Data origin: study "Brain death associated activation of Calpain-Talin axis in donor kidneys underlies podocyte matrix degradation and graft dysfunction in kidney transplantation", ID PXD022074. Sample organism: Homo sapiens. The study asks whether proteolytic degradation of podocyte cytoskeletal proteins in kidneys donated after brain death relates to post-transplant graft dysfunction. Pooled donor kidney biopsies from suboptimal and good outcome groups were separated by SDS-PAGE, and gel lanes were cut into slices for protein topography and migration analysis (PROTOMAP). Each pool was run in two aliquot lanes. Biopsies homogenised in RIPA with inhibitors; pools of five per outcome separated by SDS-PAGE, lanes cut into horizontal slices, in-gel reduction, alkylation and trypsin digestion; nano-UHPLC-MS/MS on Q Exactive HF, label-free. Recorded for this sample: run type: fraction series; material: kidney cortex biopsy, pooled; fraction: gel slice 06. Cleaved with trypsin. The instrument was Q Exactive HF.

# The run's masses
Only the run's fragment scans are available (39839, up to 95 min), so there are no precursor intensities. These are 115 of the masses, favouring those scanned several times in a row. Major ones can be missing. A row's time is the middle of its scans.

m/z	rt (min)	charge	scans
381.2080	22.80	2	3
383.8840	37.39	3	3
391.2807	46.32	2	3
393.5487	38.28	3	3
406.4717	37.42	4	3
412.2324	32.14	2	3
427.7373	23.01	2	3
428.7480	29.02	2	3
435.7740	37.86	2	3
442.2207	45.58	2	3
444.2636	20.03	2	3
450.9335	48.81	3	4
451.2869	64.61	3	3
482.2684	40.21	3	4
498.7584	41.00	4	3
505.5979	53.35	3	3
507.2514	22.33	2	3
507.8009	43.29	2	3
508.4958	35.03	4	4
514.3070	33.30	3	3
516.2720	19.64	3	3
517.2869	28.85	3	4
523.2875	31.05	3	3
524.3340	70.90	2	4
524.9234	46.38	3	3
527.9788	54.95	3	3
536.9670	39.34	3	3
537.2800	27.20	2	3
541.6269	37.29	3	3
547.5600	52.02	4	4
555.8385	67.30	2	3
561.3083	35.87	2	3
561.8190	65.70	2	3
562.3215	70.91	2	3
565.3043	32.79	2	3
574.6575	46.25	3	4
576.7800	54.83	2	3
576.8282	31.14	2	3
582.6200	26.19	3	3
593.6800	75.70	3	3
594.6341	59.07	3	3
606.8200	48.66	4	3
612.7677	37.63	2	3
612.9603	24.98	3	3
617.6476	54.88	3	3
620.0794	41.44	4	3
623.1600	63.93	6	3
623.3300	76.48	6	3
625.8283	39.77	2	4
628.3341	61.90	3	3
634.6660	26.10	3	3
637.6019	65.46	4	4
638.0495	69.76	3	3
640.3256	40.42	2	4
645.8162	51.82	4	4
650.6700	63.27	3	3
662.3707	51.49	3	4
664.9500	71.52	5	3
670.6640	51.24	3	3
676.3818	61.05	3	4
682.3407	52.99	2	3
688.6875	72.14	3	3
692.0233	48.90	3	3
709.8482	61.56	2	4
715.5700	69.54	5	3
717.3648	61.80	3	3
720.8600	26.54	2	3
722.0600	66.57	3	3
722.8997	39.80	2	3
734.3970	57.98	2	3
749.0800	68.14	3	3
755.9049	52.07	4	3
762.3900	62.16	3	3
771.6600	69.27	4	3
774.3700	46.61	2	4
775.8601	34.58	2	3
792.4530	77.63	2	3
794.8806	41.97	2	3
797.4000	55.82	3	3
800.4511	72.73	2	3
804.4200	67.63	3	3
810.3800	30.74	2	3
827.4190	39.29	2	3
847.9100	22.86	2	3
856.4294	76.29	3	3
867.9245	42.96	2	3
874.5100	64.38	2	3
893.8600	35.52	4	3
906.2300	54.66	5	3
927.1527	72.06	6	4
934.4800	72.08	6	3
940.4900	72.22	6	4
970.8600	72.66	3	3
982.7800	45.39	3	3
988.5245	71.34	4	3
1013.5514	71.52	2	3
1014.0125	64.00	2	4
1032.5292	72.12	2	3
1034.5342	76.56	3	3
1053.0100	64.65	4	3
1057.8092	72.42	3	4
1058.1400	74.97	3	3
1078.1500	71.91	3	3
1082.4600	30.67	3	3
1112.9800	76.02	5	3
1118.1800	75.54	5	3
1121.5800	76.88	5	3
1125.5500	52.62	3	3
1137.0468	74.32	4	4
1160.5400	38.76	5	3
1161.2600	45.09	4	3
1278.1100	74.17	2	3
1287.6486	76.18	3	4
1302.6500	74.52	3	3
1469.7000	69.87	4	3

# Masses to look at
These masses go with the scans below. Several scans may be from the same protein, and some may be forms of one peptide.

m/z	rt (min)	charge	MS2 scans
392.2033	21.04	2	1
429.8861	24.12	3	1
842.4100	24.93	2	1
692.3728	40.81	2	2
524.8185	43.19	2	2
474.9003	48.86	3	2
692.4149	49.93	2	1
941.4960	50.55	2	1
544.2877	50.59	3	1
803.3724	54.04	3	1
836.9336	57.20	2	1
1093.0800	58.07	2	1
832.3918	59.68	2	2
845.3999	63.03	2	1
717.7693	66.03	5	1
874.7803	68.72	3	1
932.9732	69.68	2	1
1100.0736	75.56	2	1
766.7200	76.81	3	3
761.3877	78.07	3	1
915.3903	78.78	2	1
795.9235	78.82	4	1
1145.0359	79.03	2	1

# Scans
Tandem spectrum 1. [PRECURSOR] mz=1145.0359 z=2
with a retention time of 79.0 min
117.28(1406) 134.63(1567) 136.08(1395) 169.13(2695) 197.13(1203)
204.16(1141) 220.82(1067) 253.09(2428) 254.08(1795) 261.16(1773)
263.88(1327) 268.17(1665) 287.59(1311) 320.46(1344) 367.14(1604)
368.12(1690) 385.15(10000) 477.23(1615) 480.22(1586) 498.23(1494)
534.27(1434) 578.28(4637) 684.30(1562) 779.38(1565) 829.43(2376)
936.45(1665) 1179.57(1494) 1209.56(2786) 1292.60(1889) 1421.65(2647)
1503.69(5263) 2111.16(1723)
Assignment: [+42.0106]-NNNIDAAIENIENMLTSENK
Est. probability: 35%
From: Leucine-rich PPR motif-containing protein, mitochondrial (LRPPRC, P42704), if the peptide is right
Interpreted peaks: {"b(2)-H2O": 253.09, "b(2)-NH3": 254.08, "y(2)": 261.16, "b(3)-H2O": 367.14, "b(3)-NH3": 368.12, "b(3)": 385.15, "y(4)": 477.23, "b(4)-H2O": 480.22, "b(4)": 498.23, "y(5)": 578.28, "b(6)": 684.30, "y(8)": 936.45, "y(11)": 1292.60, "y(12)": 1421.65}

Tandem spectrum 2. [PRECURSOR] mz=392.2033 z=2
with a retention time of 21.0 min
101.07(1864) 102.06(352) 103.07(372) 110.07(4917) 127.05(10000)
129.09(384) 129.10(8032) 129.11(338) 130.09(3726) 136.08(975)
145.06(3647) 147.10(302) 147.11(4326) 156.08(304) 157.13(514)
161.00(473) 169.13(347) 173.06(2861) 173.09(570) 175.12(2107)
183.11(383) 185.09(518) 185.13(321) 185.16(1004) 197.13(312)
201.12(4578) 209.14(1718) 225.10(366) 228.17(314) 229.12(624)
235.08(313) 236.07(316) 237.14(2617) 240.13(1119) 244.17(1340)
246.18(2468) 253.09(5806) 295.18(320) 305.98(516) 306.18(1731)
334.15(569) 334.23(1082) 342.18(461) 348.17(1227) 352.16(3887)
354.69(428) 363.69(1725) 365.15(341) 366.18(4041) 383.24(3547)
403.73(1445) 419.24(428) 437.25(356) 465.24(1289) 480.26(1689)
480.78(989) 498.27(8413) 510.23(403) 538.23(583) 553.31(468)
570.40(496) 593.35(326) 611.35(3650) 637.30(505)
Assignment: GDIDHVK
Est. probability: 99%
From: Leucine-rich PPR motif-containing protein, mitochondrial (LRPPRC, P42704)
Interpreted peaks: {"H immonium": 110.07, "y(1)-H2O": 129.10, "y(1)-NH3": 130.09, "a(2)": 145.06, "y(1)": 147.11, "b(2)": 173.06, "y(2)-H2O": 228.17, "y(2)": 246.18, "y(5)^2+": 306.18, "int. DHV": 352.16, "y(6)-H2O^2+": 354.69, "y(6)^2+": 363.69, "int. IDH": 366.18, "y(3)": 383.24, "int. IDHV": 465.24, "y(4)-H2O": 480.26, "y(4)": 498.27, "a(5)": 510.23, "b(5)": 538.23, "y(5)-H2O": 593.35, "y(5)": 611.35, "b(6)": 637.30}

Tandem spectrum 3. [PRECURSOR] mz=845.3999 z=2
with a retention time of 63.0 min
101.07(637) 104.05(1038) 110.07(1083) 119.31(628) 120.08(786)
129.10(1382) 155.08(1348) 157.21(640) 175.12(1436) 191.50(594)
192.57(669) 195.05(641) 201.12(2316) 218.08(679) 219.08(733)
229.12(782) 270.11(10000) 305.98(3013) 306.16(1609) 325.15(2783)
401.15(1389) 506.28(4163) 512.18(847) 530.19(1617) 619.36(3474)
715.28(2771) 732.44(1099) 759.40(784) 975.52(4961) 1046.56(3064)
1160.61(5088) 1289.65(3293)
Assignment: [+26.0157]-AGDMENAENILTVMR
Est. probability: 90%
From: Leucine-rich PPR motif-containing protein, mitochondrial (LRPPRC, P42704)
Interpreted peaks: {"M immonium": 104.05, "b(2)": 155.08, "y(1)": 175.12, "int. TV": 201.12, "b(3)": 270.11, "y(2)": 306.16, "b(4)": 401.15, "y(4)": 506.28, "b(5)-H2O": 512.18, "b(5)": 530.19, "y(5)": 619.36, "b(7)": 715.28, "y(6)": 732.44, "y(8)": 975.52, "y(9)": 1046.56, "y(10)": 1160.61, "y(11)": 1289.65}

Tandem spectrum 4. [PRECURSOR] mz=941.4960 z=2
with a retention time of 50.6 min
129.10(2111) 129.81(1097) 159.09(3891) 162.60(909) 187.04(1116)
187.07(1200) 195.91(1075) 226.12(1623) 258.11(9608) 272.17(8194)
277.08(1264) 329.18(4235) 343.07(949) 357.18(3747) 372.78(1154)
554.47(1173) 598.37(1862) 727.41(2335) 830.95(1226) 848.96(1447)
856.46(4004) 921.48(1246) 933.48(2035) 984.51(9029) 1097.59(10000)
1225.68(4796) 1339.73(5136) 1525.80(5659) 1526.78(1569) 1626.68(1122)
Assignment: ADAVWNKIQEENVIPR
Est. probability: 99%
From: Leucine-rich PPR motif-containing protein, mitochondrial (LRPPRC, P42704)
Interpreted peaks: {"W immonium": 159.09, "b(2)": 187.07, "b(3)": 258.11, "y(2)": 272.17, "a(4)": 329.18, "b(4)": 357.18, "y(5)": 598.37, "y(6)": 727.41, "y(7)": 856.46, "y(8)": 984.51, "y(9)": 1097.59, "y(10)": 1225.68, "y(11)": 1339.73, "y(12)": 1525.80}

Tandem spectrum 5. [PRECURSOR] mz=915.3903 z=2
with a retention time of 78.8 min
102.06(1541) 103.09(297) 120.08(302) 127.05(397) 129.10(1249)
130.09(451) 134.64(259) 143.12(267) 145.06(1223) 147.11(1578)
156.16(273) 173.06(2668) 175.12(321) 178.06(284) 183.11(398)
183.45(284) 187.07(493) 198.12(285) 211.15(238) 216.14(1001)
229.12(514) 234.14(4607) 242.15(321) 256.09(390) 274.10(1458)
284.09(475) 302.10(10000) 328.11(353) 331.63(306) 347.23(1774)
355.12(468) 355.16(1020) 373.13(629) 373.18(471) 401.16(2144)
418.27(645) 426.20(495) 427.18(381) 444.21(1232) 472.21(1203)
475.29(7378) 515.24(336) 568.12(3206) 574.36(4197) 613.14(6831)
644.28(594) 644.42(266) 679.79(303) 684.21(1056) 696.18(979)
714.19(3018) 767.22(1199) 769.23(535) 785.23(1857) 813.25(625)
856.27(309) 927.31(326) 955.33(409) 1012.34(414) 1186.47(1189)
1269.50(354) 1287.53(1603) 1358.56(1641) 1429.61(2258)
Assignment: no reliable match

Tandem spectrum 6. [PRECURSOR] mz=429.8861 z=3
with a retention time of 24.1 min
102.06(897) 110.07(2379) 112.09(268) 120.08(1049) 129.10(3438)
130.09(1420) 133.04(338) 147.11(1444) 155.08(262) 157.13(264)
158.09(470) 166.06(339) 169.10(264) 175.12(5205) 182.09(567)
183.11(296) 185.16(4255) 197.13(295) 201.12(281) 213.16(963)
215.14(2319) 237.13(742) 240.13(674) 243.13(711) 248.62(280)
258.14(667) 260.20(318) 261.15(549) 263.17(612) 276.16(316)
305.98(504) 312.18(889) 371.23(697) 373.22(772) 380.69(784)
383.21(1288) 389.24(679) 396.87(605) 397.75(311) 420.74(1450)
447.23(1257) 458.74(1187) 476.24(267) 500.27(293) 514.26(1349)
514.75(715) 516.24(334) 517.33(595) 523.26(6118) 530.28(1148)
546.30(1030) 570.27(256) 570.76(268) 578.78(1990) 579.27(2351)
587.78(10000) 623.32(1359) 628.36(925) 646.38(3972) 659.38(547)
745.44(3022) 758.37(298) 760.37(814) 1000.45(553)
Assignment: LEERTEFAHR
Est. probability: 99%
From: Leucine-rich PPR motif-containing protein, mitochondrial (LRPPRC, P42704)
Interpreted peaks: {"E immonium": 102.06, "H immonium": 110.07, "R-NH3 immonium": 112.09, "F immonium": 120.08, "y(1)-NH3": 158.09, "y(1)": 175.12, "a(2)": 215.14, "b(2)": 243.13, "y(2)": 312.18, "y(6)^2+": 380.69, "y(3)": 383.21, "y(7)^2+": 458.74, "y(8)-H2O^2+": 514.26, "y(8)-NH3^2+": 514.75, "int. EERT": 516.24, "y(8)^2+": 523.26, "y(4)": 530.28, "y(9)-H2O^2+": 578.78, "y(9)-NH3^2+": 579.27, "y(9)^2+": 587.78, "b(6)": 758.37, "y(6)": 760.37}

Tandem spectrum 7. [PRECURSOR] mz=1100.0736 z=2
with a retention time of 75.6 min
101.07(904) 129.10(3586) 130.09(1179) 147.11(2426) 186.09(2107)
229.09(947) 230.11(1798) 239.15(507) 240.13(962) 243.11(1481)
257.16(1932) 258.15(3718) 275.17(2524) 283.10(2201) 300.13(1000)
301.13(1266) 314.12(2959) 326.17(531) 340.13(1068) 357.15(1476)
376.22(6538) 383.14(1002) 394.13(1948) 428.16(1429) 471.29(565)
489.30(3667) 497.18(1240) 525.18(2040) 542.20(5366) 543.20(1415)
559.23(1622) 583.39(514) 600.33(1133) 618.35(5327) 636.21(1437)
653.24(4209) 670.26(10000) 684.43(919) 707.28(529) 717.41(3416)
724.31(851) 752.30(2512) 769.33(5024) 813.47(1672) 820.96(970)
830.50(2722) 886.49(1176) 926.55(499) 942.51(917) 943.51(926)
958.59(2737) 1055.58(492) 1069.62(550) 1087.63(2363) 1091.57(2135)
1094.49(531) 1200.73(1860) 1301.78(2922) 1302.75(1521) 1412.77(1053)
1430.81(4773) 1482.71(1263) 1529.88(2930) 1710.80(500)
Assignment: C[+39.9949]VANNQVETLEKLVELTQK
Est. probability: 70%
From: Leucine-rich PPR motif-containing protein, mitochondrial (LRPPRC, P42704), if the peptide is right
Interpreted peaks: {"Q immonium": 101.07, "y(1)-H2O": 129.10, "y(1)-NH3": 130.09, "y(1)": 147.11, "int. AN": 186.09, "int. NN": 229.09, "int. TQ": 230.11, "int. NQ": 243.11, "y(2)-H2O": 257.16, "y(2)-NH3": 258.15, "y(2)": 275.17, "int. ANN": 300.13, "b(3)": 314.12, "int. NNQ": 357.15, "y(3)": 376.22, "b(4)": 428.16, "y(4)-H2O": 471.29, "y(4)": 489.30, "b(5)-NH3": 525.18, "b(5)": 542.20, "y(5)-H2O": 600.33, "y(5)": 618.35, "b(6)-NH3": 653.24, "b(6)": 670.26, "y(6)": 717.41, "b(7)-NH3": 752.30, "b(7)": 769.33, "y(7)-NH3": 813.47, "y(14)-NH3^2+": 820.96, "y(7)": 830.50, "y(15)^2+": 886.49, "y(8)": 958.59, "y(9)-H2O": 1069.62, "y(9)": 1087.63, "b(10)-H2O": 1094.49, "y(10)": 1200.73, "y(11)": 1301.78, "y(12)": 1430.81, "y(13)": 1529.88}

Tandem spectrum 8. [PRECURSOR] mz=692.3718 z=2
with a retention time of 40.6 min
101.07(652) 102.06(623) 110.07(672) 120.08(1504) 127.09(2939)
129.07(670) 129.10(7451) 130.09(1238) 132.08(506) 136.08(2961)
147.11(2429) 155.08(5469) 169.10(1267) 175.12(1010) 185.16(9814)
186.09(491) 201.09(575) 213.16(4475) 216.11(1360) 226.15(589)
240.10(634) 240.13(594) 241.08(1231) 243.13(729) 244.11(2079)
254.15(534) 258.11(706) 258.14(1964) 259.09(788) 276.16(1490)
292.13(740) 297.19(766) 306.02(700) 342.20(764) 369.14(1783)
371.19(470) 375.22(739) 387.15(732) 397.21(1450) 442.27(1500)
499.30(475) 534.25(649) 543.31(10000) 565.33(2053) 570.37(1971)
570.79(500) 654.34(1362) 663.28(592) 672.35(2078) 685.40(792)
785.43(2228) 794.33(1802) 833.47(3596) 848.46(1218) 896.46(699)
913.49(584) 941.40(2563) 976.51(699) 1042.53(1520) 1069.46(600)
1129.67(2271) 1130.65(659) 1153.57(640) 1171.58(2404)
Assignment: VIEEQLEPAVEK
Est. probability: 99%
From: Leucine-rich PPR motif-containing protein, mitochondrial (LRPPRC, P42704)
Interpreted peaks: {"Q immonium": 101.07, "E immonium": 102.06, "y(1)-H2O": 129.10, "y(1)-NH3": 130.09, "y(1)": 147.11, "int. PA": 169.10, "a(2)": 185.16, "b(2)": 213.16, "int. EQ-H2O": 240.10, "int. EE-H2O": 241.08, "int. IE": 243.13, "int. EQ": 258.11, "y(2)-H2O": 258.14, "int. EE": 259.09, "y(2)": 276.16, "b(3)": 342.20, "int. EQL": 371.19, "y(3)": 375.22, "int. EPAV": 397.21, "y(5)": 543.31, "y(6)-H2O": 654.34, "y(6)": 672.35, "y(7)": 785.43, "y(8)-NH3": 896.46, "y(10)-H2O": 1153.57, "y(10)": 1171.58}

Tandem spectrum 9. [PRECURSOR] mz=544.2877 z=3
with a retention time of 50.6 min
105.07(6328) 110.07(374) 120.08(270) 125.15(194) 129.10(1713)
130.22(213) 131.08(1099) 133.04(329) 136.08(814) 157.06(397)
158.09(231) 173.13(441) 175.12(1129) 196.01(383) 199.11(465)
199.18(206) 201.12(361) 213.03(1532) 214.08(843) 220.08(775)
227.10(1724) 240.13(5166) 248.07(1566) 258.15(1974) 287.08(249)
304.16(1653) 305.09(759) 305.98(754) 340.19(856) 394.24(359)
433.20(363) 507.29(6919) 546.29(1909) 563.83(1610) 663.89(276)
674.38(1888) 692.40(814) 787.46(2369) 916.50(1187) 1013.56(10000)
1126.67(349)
Assignment: SC[+57.0215]GSLLPELKLEER
Est. probability: 99%
From: Leucine-rich PPR motif-containing protein, mitochondrial (LRPPRC, P42704)
Interpreted peaks: {"C(cam) immonium": 133.04, "y(1)-NH3": 158.09, "int. SL-CO": 173.13, "y(1)": 175.12, "int. PE-CO": 199.11, "int. SL": 201.12, "a(2)": 220.08, "int. PE": 227.10, "int. GSL-H2O": 240.13, "b(2)": 248.07, "int. GSL": 258.15, "b(3)-H2O": 287.08, "y(2)": 304.16, "b(3)": 305.09, "int. LPE": 340.19, "y(6)^2+": 394.24, "y(3)": 433.20, "y(8)^2+": 507.29, "y(4)": 546.29, "y(9)^2+": 563.83, "y(11)^2+": 663.89, "y(5)": 674.38, "y(12)^2+": 692.40, "y(6)": 787.46, "y(7)": 916.50, "y(8)": 1013.56}

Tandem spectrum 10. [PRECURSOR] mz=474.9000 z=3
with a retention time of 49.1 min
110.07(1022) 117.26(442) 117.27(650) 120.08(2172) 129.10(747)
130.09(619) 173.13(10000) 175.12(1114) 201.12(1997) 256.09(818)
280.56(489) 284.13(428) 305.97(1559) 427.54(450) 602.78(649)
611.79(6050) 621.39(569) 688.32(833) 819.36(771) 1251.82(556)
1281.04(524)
Assignment: unknown

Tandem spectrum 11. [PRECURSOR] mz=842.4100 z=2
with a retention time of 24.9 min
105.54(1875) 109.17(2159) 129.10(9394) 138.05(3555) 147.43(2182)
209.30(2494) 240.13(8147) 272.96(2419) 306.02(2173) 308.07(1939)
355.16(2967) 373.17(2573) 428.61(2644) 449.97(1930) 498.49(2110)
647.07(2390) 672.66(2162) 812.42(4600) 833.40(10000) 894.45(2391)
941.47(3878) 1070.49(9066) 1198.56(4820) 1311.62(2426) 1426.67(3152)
Assignment: EKDIQEESTFSSRK
Est. probability: 90%
From: Leucine-rich PPR motif-containing protein, mitochondrial (LRPPRC, P42704)
Interpreted peaks: {"y(1)-H2O": 129.10, "b(2)-H2O": 240.13, "b(3)-H2O": 355.16, "b(3)": 373.17, "y(7)": 812.42, "precursor-H2O^2+": 833.40, "y(8)": 941.47, "y(10)": 1198.56, "y(12)": 1426.67}

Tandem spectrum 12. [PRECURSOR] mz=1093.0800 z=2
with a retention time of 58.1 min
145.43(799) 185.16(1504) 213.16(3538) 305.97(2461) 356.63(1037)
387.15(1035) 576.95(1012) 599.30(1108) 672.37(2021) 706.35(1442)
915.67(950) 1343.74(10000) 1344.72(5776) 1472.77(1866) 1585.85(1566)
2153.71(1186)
Assignment: VIEEQLEPAVEKISIMAER via the M+1 peak
Est. probability: 90%
From: Leucine-rich PPR motif-containing protein, mitochondrial (LRPPRC, P42704)
Interpreted peaks: {"a(2)": 185.16, "b(2)": 213.16, "int. EEQ": 387.15, "b(5)": 599.30, "y(12)^2+": 672.37, "y(6)": 706.35, "y(12)": 1343.74, "y(13)": 1472.77, "y(14)": 1585.85}

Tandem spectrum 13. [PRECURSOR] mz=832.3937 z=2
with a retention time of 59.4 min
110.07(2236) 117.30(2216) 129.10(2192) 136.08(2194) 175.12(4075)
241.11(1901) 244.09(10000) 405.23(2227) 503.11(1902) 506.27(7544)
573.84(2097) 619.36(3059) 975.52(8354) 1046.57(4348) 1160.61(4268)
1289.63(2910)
Relative to scan 3, the neutral mass is about 26.01 Da lighter. The peaks in common include that scan's y(1), y(4), y(5), y(8), y(9), y(10) and y(11). Shifted by that mass: scan 3's b(3) to 244.09.
Assignment: AGDMENAENILTVMR
Est. probability: 99%
From: Leucine-rich PPR motif-containing protein, mitochondrial (LRPPRC, P42704)
Interpreted peaks: {"y(1)": 175.12, "b(3)": 244.09, "y(3)": 405.23, "y(4)": 506.27, "y(5)": 619.36, "y(8)": 975.52, "y(9)": 1046.57, "y(10)": 1160.61, "y(11)": 1289.63}

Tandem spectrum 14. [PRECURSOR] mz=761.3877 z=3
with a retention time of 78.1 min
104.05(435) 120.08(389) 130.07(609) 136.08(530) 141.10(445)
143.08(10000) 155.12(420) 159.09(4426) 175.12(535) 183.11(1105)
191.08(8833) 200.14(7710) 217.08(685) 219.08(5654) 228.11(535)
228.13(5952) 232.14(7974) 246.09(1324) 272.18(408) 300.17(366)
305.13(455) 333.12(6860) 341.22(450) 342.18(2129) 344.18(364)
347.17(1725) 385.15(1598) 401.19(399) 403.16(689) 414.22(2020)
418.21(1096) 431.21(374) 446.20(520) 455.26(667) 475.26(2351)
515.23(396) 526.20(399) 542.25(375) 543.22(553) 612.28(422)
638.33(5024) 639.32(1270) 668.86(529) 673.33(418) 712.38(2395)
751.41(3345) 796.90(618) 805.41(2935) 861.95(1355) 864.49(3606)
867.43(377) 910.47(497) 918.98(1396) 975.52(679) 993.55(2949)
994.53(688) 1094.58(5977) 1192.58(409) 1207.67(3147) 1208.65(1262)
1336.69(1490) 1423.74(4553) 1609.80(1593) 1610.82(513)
Assignment: SMNINLWSEITELLYKDGR
Est. probability: 99%
From: Leucine-rich PPR motif-containing protein, mitochondrial (LRPPRC, P42704)
Interpreted peaks: {"M immonium": 104.05, "Y immonium": 136.08, "W immonium": 159.09, "y(1)": 175.12, "a(2)": 191.08, "int. NI-CO": 200.14, "int. SE": 217.08, "b(2)": 219.08, "int. NI": 228.13, "y(2)": 232.14, "int. MN": 246.09, "int. LW-CO": 272.18, "int. LW": 300.17, "a(3)": 305.13, "b(3)": 333.12, "int. INL": 341.22, "int. NIN": 342.18, "y(3)": 347.17, "int. WSE-H2O": 385.15, "int. WSE": 403.16, "int. NLW": 414.22, "a(4)": 418.21, "int. SEIT": 431.21, "b(4)": 446.20, "int. NINL": 455.26, "y(4)": 475.26, "b(5)-NH3": 543.22, "y(5)": 638.33, "y(11)^2+": 668.86, "b(6)": 673.33, "y(12)^2+": 712.38, "y(6)": 751.41, "y(13)-NH3^2+": 796.90, "y(13)^2+": 805.41, "y(14)^2+": 861.95, "y(7)": 864.49, "y(15)-NH3^2+": 910.47, "y(15)^2+": 918.98, "y(16)^2+": 975.52, "y(9)": 1094.58, "y(10)": 1207.67, "y(12)": 1423.74}

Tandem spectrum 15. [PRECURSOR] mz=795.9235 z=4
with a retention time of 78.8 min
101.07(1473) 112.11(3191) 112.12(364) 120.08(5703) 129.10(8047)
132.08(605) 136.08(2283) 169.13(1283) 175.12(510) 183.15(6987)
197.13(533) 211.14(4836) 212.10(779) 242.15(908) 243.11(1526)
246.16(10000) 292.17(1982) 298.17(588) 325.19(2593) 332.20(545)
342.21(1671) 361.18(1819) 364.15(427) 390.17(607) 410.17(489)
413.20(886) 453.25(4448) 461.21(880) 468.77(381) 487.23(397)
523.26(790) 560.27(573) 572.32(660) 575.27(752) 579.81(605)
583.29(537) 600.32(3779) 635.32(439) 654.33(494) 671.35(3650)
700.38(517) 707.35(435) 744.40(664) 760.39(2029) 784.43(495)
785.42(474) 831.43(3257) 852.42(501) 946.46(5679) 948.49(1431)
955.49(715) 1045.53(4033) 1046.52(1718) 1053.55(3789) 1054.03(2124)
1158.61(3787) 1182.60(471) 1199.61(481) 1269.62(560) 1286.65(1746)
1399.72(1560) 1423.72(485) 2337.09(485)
Assignment: [+26.0157]-LANQFAIYKPVTDFFLQLVDAGKVDDAR
Est. probability: 90%
From: Leucine-rich PPR motif-containing protein, mitochondrial (LRPPRC, P42704)
Interpreted peaks: {"Q immonium": 101.07, "a(1)": 112.11, "F immonium": 120.08, "Y immonium": 136.08, "int. PV-CO": 169.13, "y(1)": 175.12, "a(2)": 183.15, "int. PV": 197.13, "b(2)": 211.14, "int. LQ": 242.15, "int. NQ": 243.11, "y(2)": 246.16, "int. YK": 292.17, "int. PVT": 298.17, "b(3)": 325.19, "int. FAI": 332.20, "y(3)": 361.18, "int. TDF": 364.15, "int. DFF": 410.17, "int. PVTD": 413.20, "b(4)": 453.25, "int. ANQF": 461.21, "y(10)^2+": 523.26, "int. PVTDF": 560.27, "a(5)": 572.32, "y(5)": 575.27, "y(11)^2+": 579.81, "b(5)-NH3": 583.29, "b(5)": 600.32, "y(12)-NH3^2+": 635.32, "b(6)-NH3": 654.33, "b(6)": 671.35, "y(13)^2+": 700.38, "b(13)^2+": 744.40, "y(7)": 760.39, "b(7)": 784.43, "y(8)": 831.43, "y(9)": 946.46, "y(17)^2+": 955.49, "y(10)": 1045.53, "y(19)^2+": 1053.55, "y(11)": 1158.61, "y(12)-NH3": 1269.62, "y(12)": 1286.65}

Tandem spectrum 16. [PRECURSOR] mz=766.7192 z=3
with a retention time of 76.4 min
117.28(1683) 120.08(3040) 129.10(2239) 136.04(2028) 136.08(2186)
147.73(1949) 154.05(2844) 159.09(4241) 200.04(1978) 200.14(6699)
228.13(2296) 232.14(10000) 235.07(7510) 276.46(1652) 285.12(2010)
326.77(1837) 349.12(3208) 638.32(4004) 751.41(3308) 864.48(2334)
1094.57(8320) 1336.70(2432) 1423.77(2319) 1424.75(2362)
Relative to scan 14, the neutral mass is about 15.99 Da heavier. Recurring here: scan 14's y(2), y(5) and y(6). Moved by the same mass: scan 14's b(2) to 235.07, b(3) to 349.12.
Assignment: SM[+15.9949]NINLWSEITELLYKDGR
Est. probability: 99%
From: Leucine-rich PPR motif-containing protein, mitochondrial (LRPPRC, P42704)
Interpreted peaks: {"Y immonium": 136.08, "W immonium": 159.09, "int. NI-CO": 200.14, "int. NI": 228.13, "y(2)": 232.14, "b(2)": 235.07, "b(3)": 349.12, "y(5)": 638.32, "y(6)": 751.41, "y(11)": 1336.70}

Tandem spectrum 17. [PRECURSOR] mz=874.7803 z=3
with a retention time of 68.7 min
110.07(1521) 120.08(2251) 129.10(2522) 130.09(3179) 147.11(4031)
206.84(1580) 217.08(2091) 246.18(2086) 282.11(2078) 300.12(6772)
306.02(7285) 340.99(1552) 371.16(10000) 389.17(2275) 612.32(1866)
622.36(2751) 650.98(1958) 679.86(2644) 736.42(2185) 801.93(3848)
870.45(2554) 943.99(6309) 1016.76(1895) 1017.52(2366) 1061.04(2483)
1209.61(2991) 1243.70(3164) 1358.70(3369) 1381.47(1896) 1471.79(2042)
Assignment: DTTALSFFHMLN[+0.9840]GAALRGEIETVK
Est. probability: 99%
From: Leucine-rich PPR motif-containing protein, mitochondrial (LRPPRC, P42704)
Interpreted peaks: {"H immonium": 110.07, "F immonium": 120.08, "y(1)-H2O": 129.10, "y(1)-NH3": 130.09, "y(1)": 147.11, "b(2)": 217.08, "y(2)": 246.18, "b(3)-H2O": 300.12, "b(4)-H2O": 371.16, "b(4)": 389.17, "y(12)^2+": 622.36, "y(13)^2+": 679.86, "y(14)^2+": 736.42, "y(15)^2+": 801.93, "y(16)^2+": 870.45, "y(17)^2+": 943.99, "y(18)^2+": 1017.52, "y(19)^2+": 1061.04, "y(12)": 1243.70, "y(13)": 1358.70, "y(14)": 1471.79}

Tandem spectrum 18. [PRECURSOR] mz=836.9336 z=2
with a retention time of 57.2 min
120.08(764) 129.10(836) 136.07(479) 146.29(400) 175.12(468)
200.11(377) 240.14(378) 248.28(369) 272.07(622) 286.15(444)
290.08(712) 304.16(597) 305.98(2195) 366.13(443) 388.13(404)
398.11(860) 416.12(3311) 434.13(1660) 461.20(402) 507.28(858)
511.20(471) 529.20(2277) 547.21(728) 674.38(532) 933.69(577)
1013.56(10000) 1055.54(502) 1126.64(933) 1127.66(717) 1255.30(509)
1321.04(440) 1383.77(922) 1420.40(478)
Relative to scan 9, this peptide measures about 42.01 Da heavier. Shared peaks include that scan's y(1), y(2), y(5), y(8) and y(8)^2+. Shifted by that mass: scan 9's b(2) to 290.08.
Assignment: [+42.0106]-SC[+57.0215]GSLLPELKLEER
Est. probability: 90%
From: Leucine-rich PPR motif-containing protein, mitochondrial (LRPPRC, P42704)
Interpreted peaks: {"y(1)": 175.12, "b(2)-H2O": 272.07, "y(2)-H2O": 286.15, "b(2)": 290.08, "y(2)": 304.16, "b(4)-H2O": 416.12, "b(4)": 434.13, "y(8)^2+": 507.28, "b(5)-H2O": 529.20, "b(5)": 547.21, "y(5)": 674.38, "y(8)": 1013.56, "y(9)": 1126.64, "y(12)": 1383.77}

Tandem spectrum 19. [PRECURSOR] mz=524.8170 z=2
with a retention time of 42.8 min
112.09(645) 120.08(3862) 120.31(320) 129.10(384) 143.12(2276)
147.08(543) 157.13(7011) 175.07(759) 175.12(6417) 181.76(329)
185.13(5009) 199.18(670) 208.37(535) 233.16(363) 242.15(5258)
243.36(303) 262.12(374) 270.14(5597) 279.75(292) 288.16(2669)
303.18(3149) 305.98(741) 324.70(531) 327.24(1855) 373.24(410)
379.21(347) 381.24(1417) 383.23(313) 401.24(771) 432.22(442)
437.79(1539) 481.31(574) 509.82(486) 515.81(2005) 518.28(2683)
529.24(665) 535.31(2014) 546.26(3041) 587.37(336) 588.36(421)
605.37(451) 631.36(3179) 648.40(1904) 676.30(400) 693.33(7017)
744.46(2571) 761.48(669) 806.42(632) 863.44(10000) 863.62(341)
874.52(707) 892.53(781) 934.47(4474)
Assignment: SSLLLGFRR
Est. probability: 99%
From: Leucine-rich PPR motif-containing protein, mitochondrial (LRPPRC, P42704)
Interpreted peaks: {"R-NH3 immonium": 112.09, "F immonium": 120.08, "a(2)": 147.08, "b(2)": 175.07, "y(1)": 175.12, "b(3)-H2O": 270.14, "b(3)": 288.16, "y(5)^2+": 324.70, "a(4)": 373.24, "y(6)^2+": 381.24, "b(4)-H2O": 383.23, "b(4)": 401.24, "y(7)^2+": 437.79, "y(8)^2+": 481.31, "precursor-H2O^2+": 515.81, "y(4)-NH3": 518.28, "y(4)": 535.31, "y(5)-NH3": 631.36, "y(5)": 648.40, "y(6)-NH3": 744.46, "y(6)": 761.48, "b(8)": 874.52}

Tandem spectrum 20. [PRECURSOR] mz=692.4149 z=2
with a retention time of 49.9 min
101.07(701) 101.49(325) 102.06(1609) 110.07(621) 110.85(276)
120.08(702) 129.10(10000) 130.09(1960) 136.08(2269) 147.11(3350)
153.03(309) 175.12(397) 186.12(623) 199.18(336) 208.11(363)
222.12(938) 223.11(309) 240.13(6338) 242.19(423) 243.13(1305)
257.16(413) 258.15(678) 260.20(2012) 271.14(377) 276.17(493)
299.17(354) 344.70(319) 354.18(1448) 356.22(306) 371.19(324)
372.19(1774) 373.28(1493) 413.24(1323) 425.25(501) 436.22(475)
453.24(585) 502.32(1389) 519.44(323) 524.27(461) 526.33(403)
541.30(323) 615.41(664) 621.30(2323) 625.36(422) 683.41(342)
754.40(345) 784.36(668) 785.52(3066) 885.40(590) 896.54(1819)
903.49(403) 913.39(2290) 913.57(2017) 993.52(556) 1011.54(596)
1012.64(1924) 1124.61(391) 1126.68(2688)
Assignment: EKNVQGIIEILK
Est. probability: 99%
From: Leucine-rich PPR motif-containing protein, mitochondrial (LRPPRC, P42704)
Interpreted peaks: {"Q immonium": 101.07, "a(1)": 102.06, "y(1)-H2O": 129.10, "y(1)-NH3": 130.09, "y(1)": 147.11, "b(2)-H2O": 240.13, "y(2)-H2O": 242.19, "int. IE": 243.13, "b(2)": 258.15, "y(2)": 260.20, "int. QGI": 299.17, "b(3)-H2O": 354.18, "int. IIE": 356.22, "b(3)": 372.19, "y(3)": 373.28, "int. GIIE": 413.24, "b(4)-H2O": 453.24, "y(4)": 502.32, "y(5)": 615.41, "precursor-H2O^2+": 683.41, "y(7)": 785.52, "y(8)-NH3": 896.54, "y(8)": 913.57, "b(9)-H2O": 993.52, "b(9)": 1011.54, "y(9)": 1012.64, "y(10)": 1126.68}

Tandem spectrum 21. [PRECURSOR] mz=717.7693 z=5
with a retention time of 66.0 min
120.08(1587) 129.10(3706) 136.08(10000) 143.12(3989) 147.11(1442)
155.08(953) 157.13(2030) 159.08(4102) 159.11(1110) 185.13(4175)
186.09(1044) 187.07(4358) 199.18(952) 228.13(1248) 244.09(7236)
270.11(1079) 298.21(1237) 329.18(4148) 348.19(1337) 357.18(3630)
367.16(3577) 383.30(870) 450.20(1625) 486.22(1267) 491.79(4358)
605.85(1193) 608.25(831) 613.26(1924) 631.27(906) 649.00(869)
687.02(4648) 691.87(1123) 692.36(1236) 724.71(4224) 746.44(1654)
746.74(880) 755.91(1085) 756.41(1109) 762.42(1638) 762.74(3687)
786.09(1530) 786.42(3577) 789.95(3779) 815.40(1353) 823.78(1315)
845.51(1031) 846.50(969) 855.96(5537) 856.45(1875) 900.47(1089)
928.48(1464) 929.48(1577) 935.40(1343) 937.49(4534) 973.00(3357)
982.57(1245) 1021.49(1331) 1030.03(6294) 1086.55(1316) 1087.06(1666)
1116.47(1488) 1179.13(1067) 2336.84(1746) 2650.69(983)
Assignment: DAGIEPGPDTYLALLNAYAEKGDIDHVKQTLEK
Est. probability: 99%
From: Leucine-rich PPR motif-containing protein, mitochondrial (LRPPRC, P42704)
Interpreted peaks: {"y(1)-H2O": 129.10, "Y immonium": 136.08, "y(1)": 147.11, "int. PG": 155.08, "int. LA-CO": 157.13, "a(2)": 159.08, "int. LA": 185.13, "int. NA": 186.09, "b(2)": 187.07, "int. LN": 228.13, "b(3)": 244.09, "int. GPD": 270.11, "int. LAL": 298.21, "a(4)": 329.18, "int. YLA": 348.19, "b(4)": 357.18, "int. PGPD": 367.16, "b(5)": 486.22, "y(8)^2+": 491.79, "y(10)^2+": 605.85, "int. PGPDTY": 631.27, "y(17)^3+": 649.00, "y(18)^3+": 687.02, "y(12)^2+": 691.87, "y(12)^2+ M+1": 692.36, "y(19)^3+": 724.71, "y(6)": 746.44, "y(13)^2+": 755.91, "y(13)^2+ M+1": 756.41, "y(20)^3+": 762.42, "y(21)^3+": 786.09, "y(21)^3+ M+1": 786.42, "y(22)^3+": 823.78, "y(7)": 845.51, "y(15)^2+": 855.96, "y(16)-H2O^2+": 928.48, "b(10)-H2O": 935.40, "y(16)^2+": 937.49, "y(17)^2+": 973.00, "y(8)": 982.57, "y(18)^2+": 1030.03, "b(11)": 1116.47}

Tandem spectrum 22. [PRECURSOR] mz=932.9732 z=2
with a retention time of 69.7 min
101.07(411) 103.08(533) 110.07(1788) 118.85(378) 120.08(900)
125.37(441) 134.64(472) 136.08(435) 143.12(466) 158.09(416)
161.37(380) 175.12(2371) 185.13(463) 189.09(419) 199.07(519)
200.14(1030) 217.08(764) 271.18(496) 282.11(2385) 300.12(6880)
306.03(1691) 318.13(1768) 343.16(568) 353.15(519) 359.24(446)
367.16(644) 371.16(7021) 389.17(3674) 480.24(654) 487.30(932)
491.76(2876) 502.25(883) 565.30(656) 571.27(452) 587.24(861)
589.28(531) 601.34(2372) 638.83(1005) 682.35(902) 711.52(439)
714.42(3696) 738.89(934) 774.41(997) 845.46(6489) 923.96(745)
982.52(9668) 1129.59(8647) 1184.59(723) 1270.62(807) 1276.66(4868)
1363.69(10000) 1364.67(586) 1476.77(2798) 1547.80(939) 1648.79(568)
Against scan 17, this peptide measures about 757.39 Da lighter. Recurring here: scan 17's b(2) and b(4). Moved by the same mass, divided by the ion's charge: scan 17's y(16)^2+ to 491.76 (y(9)^2+ here), y(17)^2+ to 565.30 (y(10)^2+ here), y(18)^2+ to 638.83 (y(11)^2+ here), y(19)^2+ to 682.35 (y(12)^2+ here).
Assignment: DTTALSFFHMLNGAALR
Est. probability: 99%
From: Leucine-rich PPR motif-containing protein, mitochondrial (LRPPRC, P42704)
Interpreted peaks: {"H immonium": 110.07, "F immonium": 120.08, "y(1)-NH3": 158.09, "y(1)": 175.12, "int. AL": 185.13, "a(2)": 189.09, "b(2)-H2O": 199.07, "b(2)": 217.08, "y(2)-NH3": 271.18, "b(3)-H2O": 300.12, "b(3)": 318.13, "y(3)": 359.24, "b(4)-H2O": 371.16, "b(4)": 389.17, "y(5)": 487.30, "y(9)^2+": 491.76, "b(5)": 502.25, "y(10)^2+": 565.30, "b(6)-H2O": 571.27, "b(6)": 589.28, "y(6)": 601.34, "y(11)^2+": 638.83, "y(12)^2+": 682.35, "y(7)": 714.42, "y(13)^2+": 738.89, "y(14)^2+": 774.41, "y(8)": 845.46, "precursor-H2O^2+": 923.96, "y(9)": 982.52, "y(10)": 1129.59, "y(11)": 1276.66, "y(12)": 1363.69, "y(13)": 1476.77, "y(14)": 1547.80}

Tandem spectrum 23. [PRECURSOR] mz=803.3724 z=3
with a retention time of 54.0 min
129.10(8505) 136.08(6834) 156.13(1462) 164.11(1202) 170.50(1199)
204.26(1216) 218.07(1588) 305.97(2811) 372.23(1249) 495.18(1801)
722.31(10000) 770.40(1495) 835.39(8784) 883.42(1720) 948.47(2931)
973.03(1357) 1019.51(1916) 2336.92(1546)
Assignment: AKYESDM[+15.9949]VTGGYAALINLC[+57.0215]C[+57.0215]R
Est. probability: 90%
From: Leucine-rich PPR motif-containing protein, mitochondrial (LRPPRC, P42704)
Interpreted peaks: {"Y immonium": 136.08, "y(3)": 495.18, "y(5)": 722.31, "y(6)": 835.39, "y(7)": 948.47, "y(8)": 1019.51}

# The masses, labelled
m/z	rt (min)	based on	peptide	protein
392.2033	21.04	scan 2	GDIDHVK	LRPPRC
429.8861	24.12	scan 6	LEERTEFAHR	LRPPRC
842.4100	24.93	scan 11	EKDIQEESTFSSRK	LRPPRC
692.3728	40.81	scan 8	VIEEQLEPAVEK	LRPPRC
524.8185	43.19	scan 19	SSLLLGFRR	LRPPRC
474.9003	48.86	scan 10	unknown	-
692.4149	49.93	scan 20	EKNVQGIIEILK	LRPPRC
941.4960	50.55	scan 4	ADAVWNKIQEENVIPR	LRPPRC
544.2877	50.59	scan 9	SC[+57.0215]GSLLPELKLEER	LRPPRC
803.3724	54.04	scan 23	AKYESDM[+15.9949]VTGGYAALINLC[+57.0215]C[+57.0215]R	LRPPRC
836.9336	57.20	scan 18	[+42.0106]-SC[+57.0215]GSLLPELKLEER	LRPPRC
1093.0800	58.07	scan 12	VIEEQLEPAVEKISIMAER via the M+1 peak	LRPPRC
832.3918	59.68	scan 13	AGDMENAENILTVMR	LRPPRC
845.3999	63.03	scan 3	[+26.0157]-AGDMENAENILTVMR	LRPPRC
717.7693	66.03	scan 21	DAGIEPGPDTYLALLNAYAEKGDIDHVKQTLEK	LRPPRC
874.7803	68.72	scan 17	DTTALSFFHMLN[+0.9840]GAALRGEIETVK	LRPPRC
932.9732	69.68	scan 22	DTTALSFFHMLNGAALR	LRPPRC
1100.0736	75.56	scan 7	C[+39.9949]VANNQVETLEKLVELTQK (uncertain)	LRPPRC, if the peptide is right
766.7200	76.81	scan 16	SM[+15.9949]NINLWSEITELLYKDGR	LRPPRC
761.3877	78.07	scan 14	SMNINLWSEITELLYKDGR	LRPPRC
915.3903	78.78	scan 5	unknown	-
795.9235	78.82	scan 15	[+26.0157]-LANQFAIYKPVTDFFLQLVDAGKVDDAR	LRPPRC
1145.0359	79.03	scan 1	[+42.0106]-NNNIDAAIENIENMLTSENK (only a guess)	LRPPRC, if the peptide is right

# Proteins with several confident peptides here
- Scans 2, 3, 4, 6, 8, 9, 11, 12, 13, 14, 15, 16, 17, 18, 19, 20, 21, 22 and 23: 16 peptides of Leucine-rich PPR motif-containing protein, mitochondrial (LRPPRC, P42704). These scans cover residues 65-78, 129-148, 245-292, 452-463, 542-569, 703-723, 783-806, 974-989 and 1225-1271 of its 1394 residues. Scans 1 and 7 may belong here too.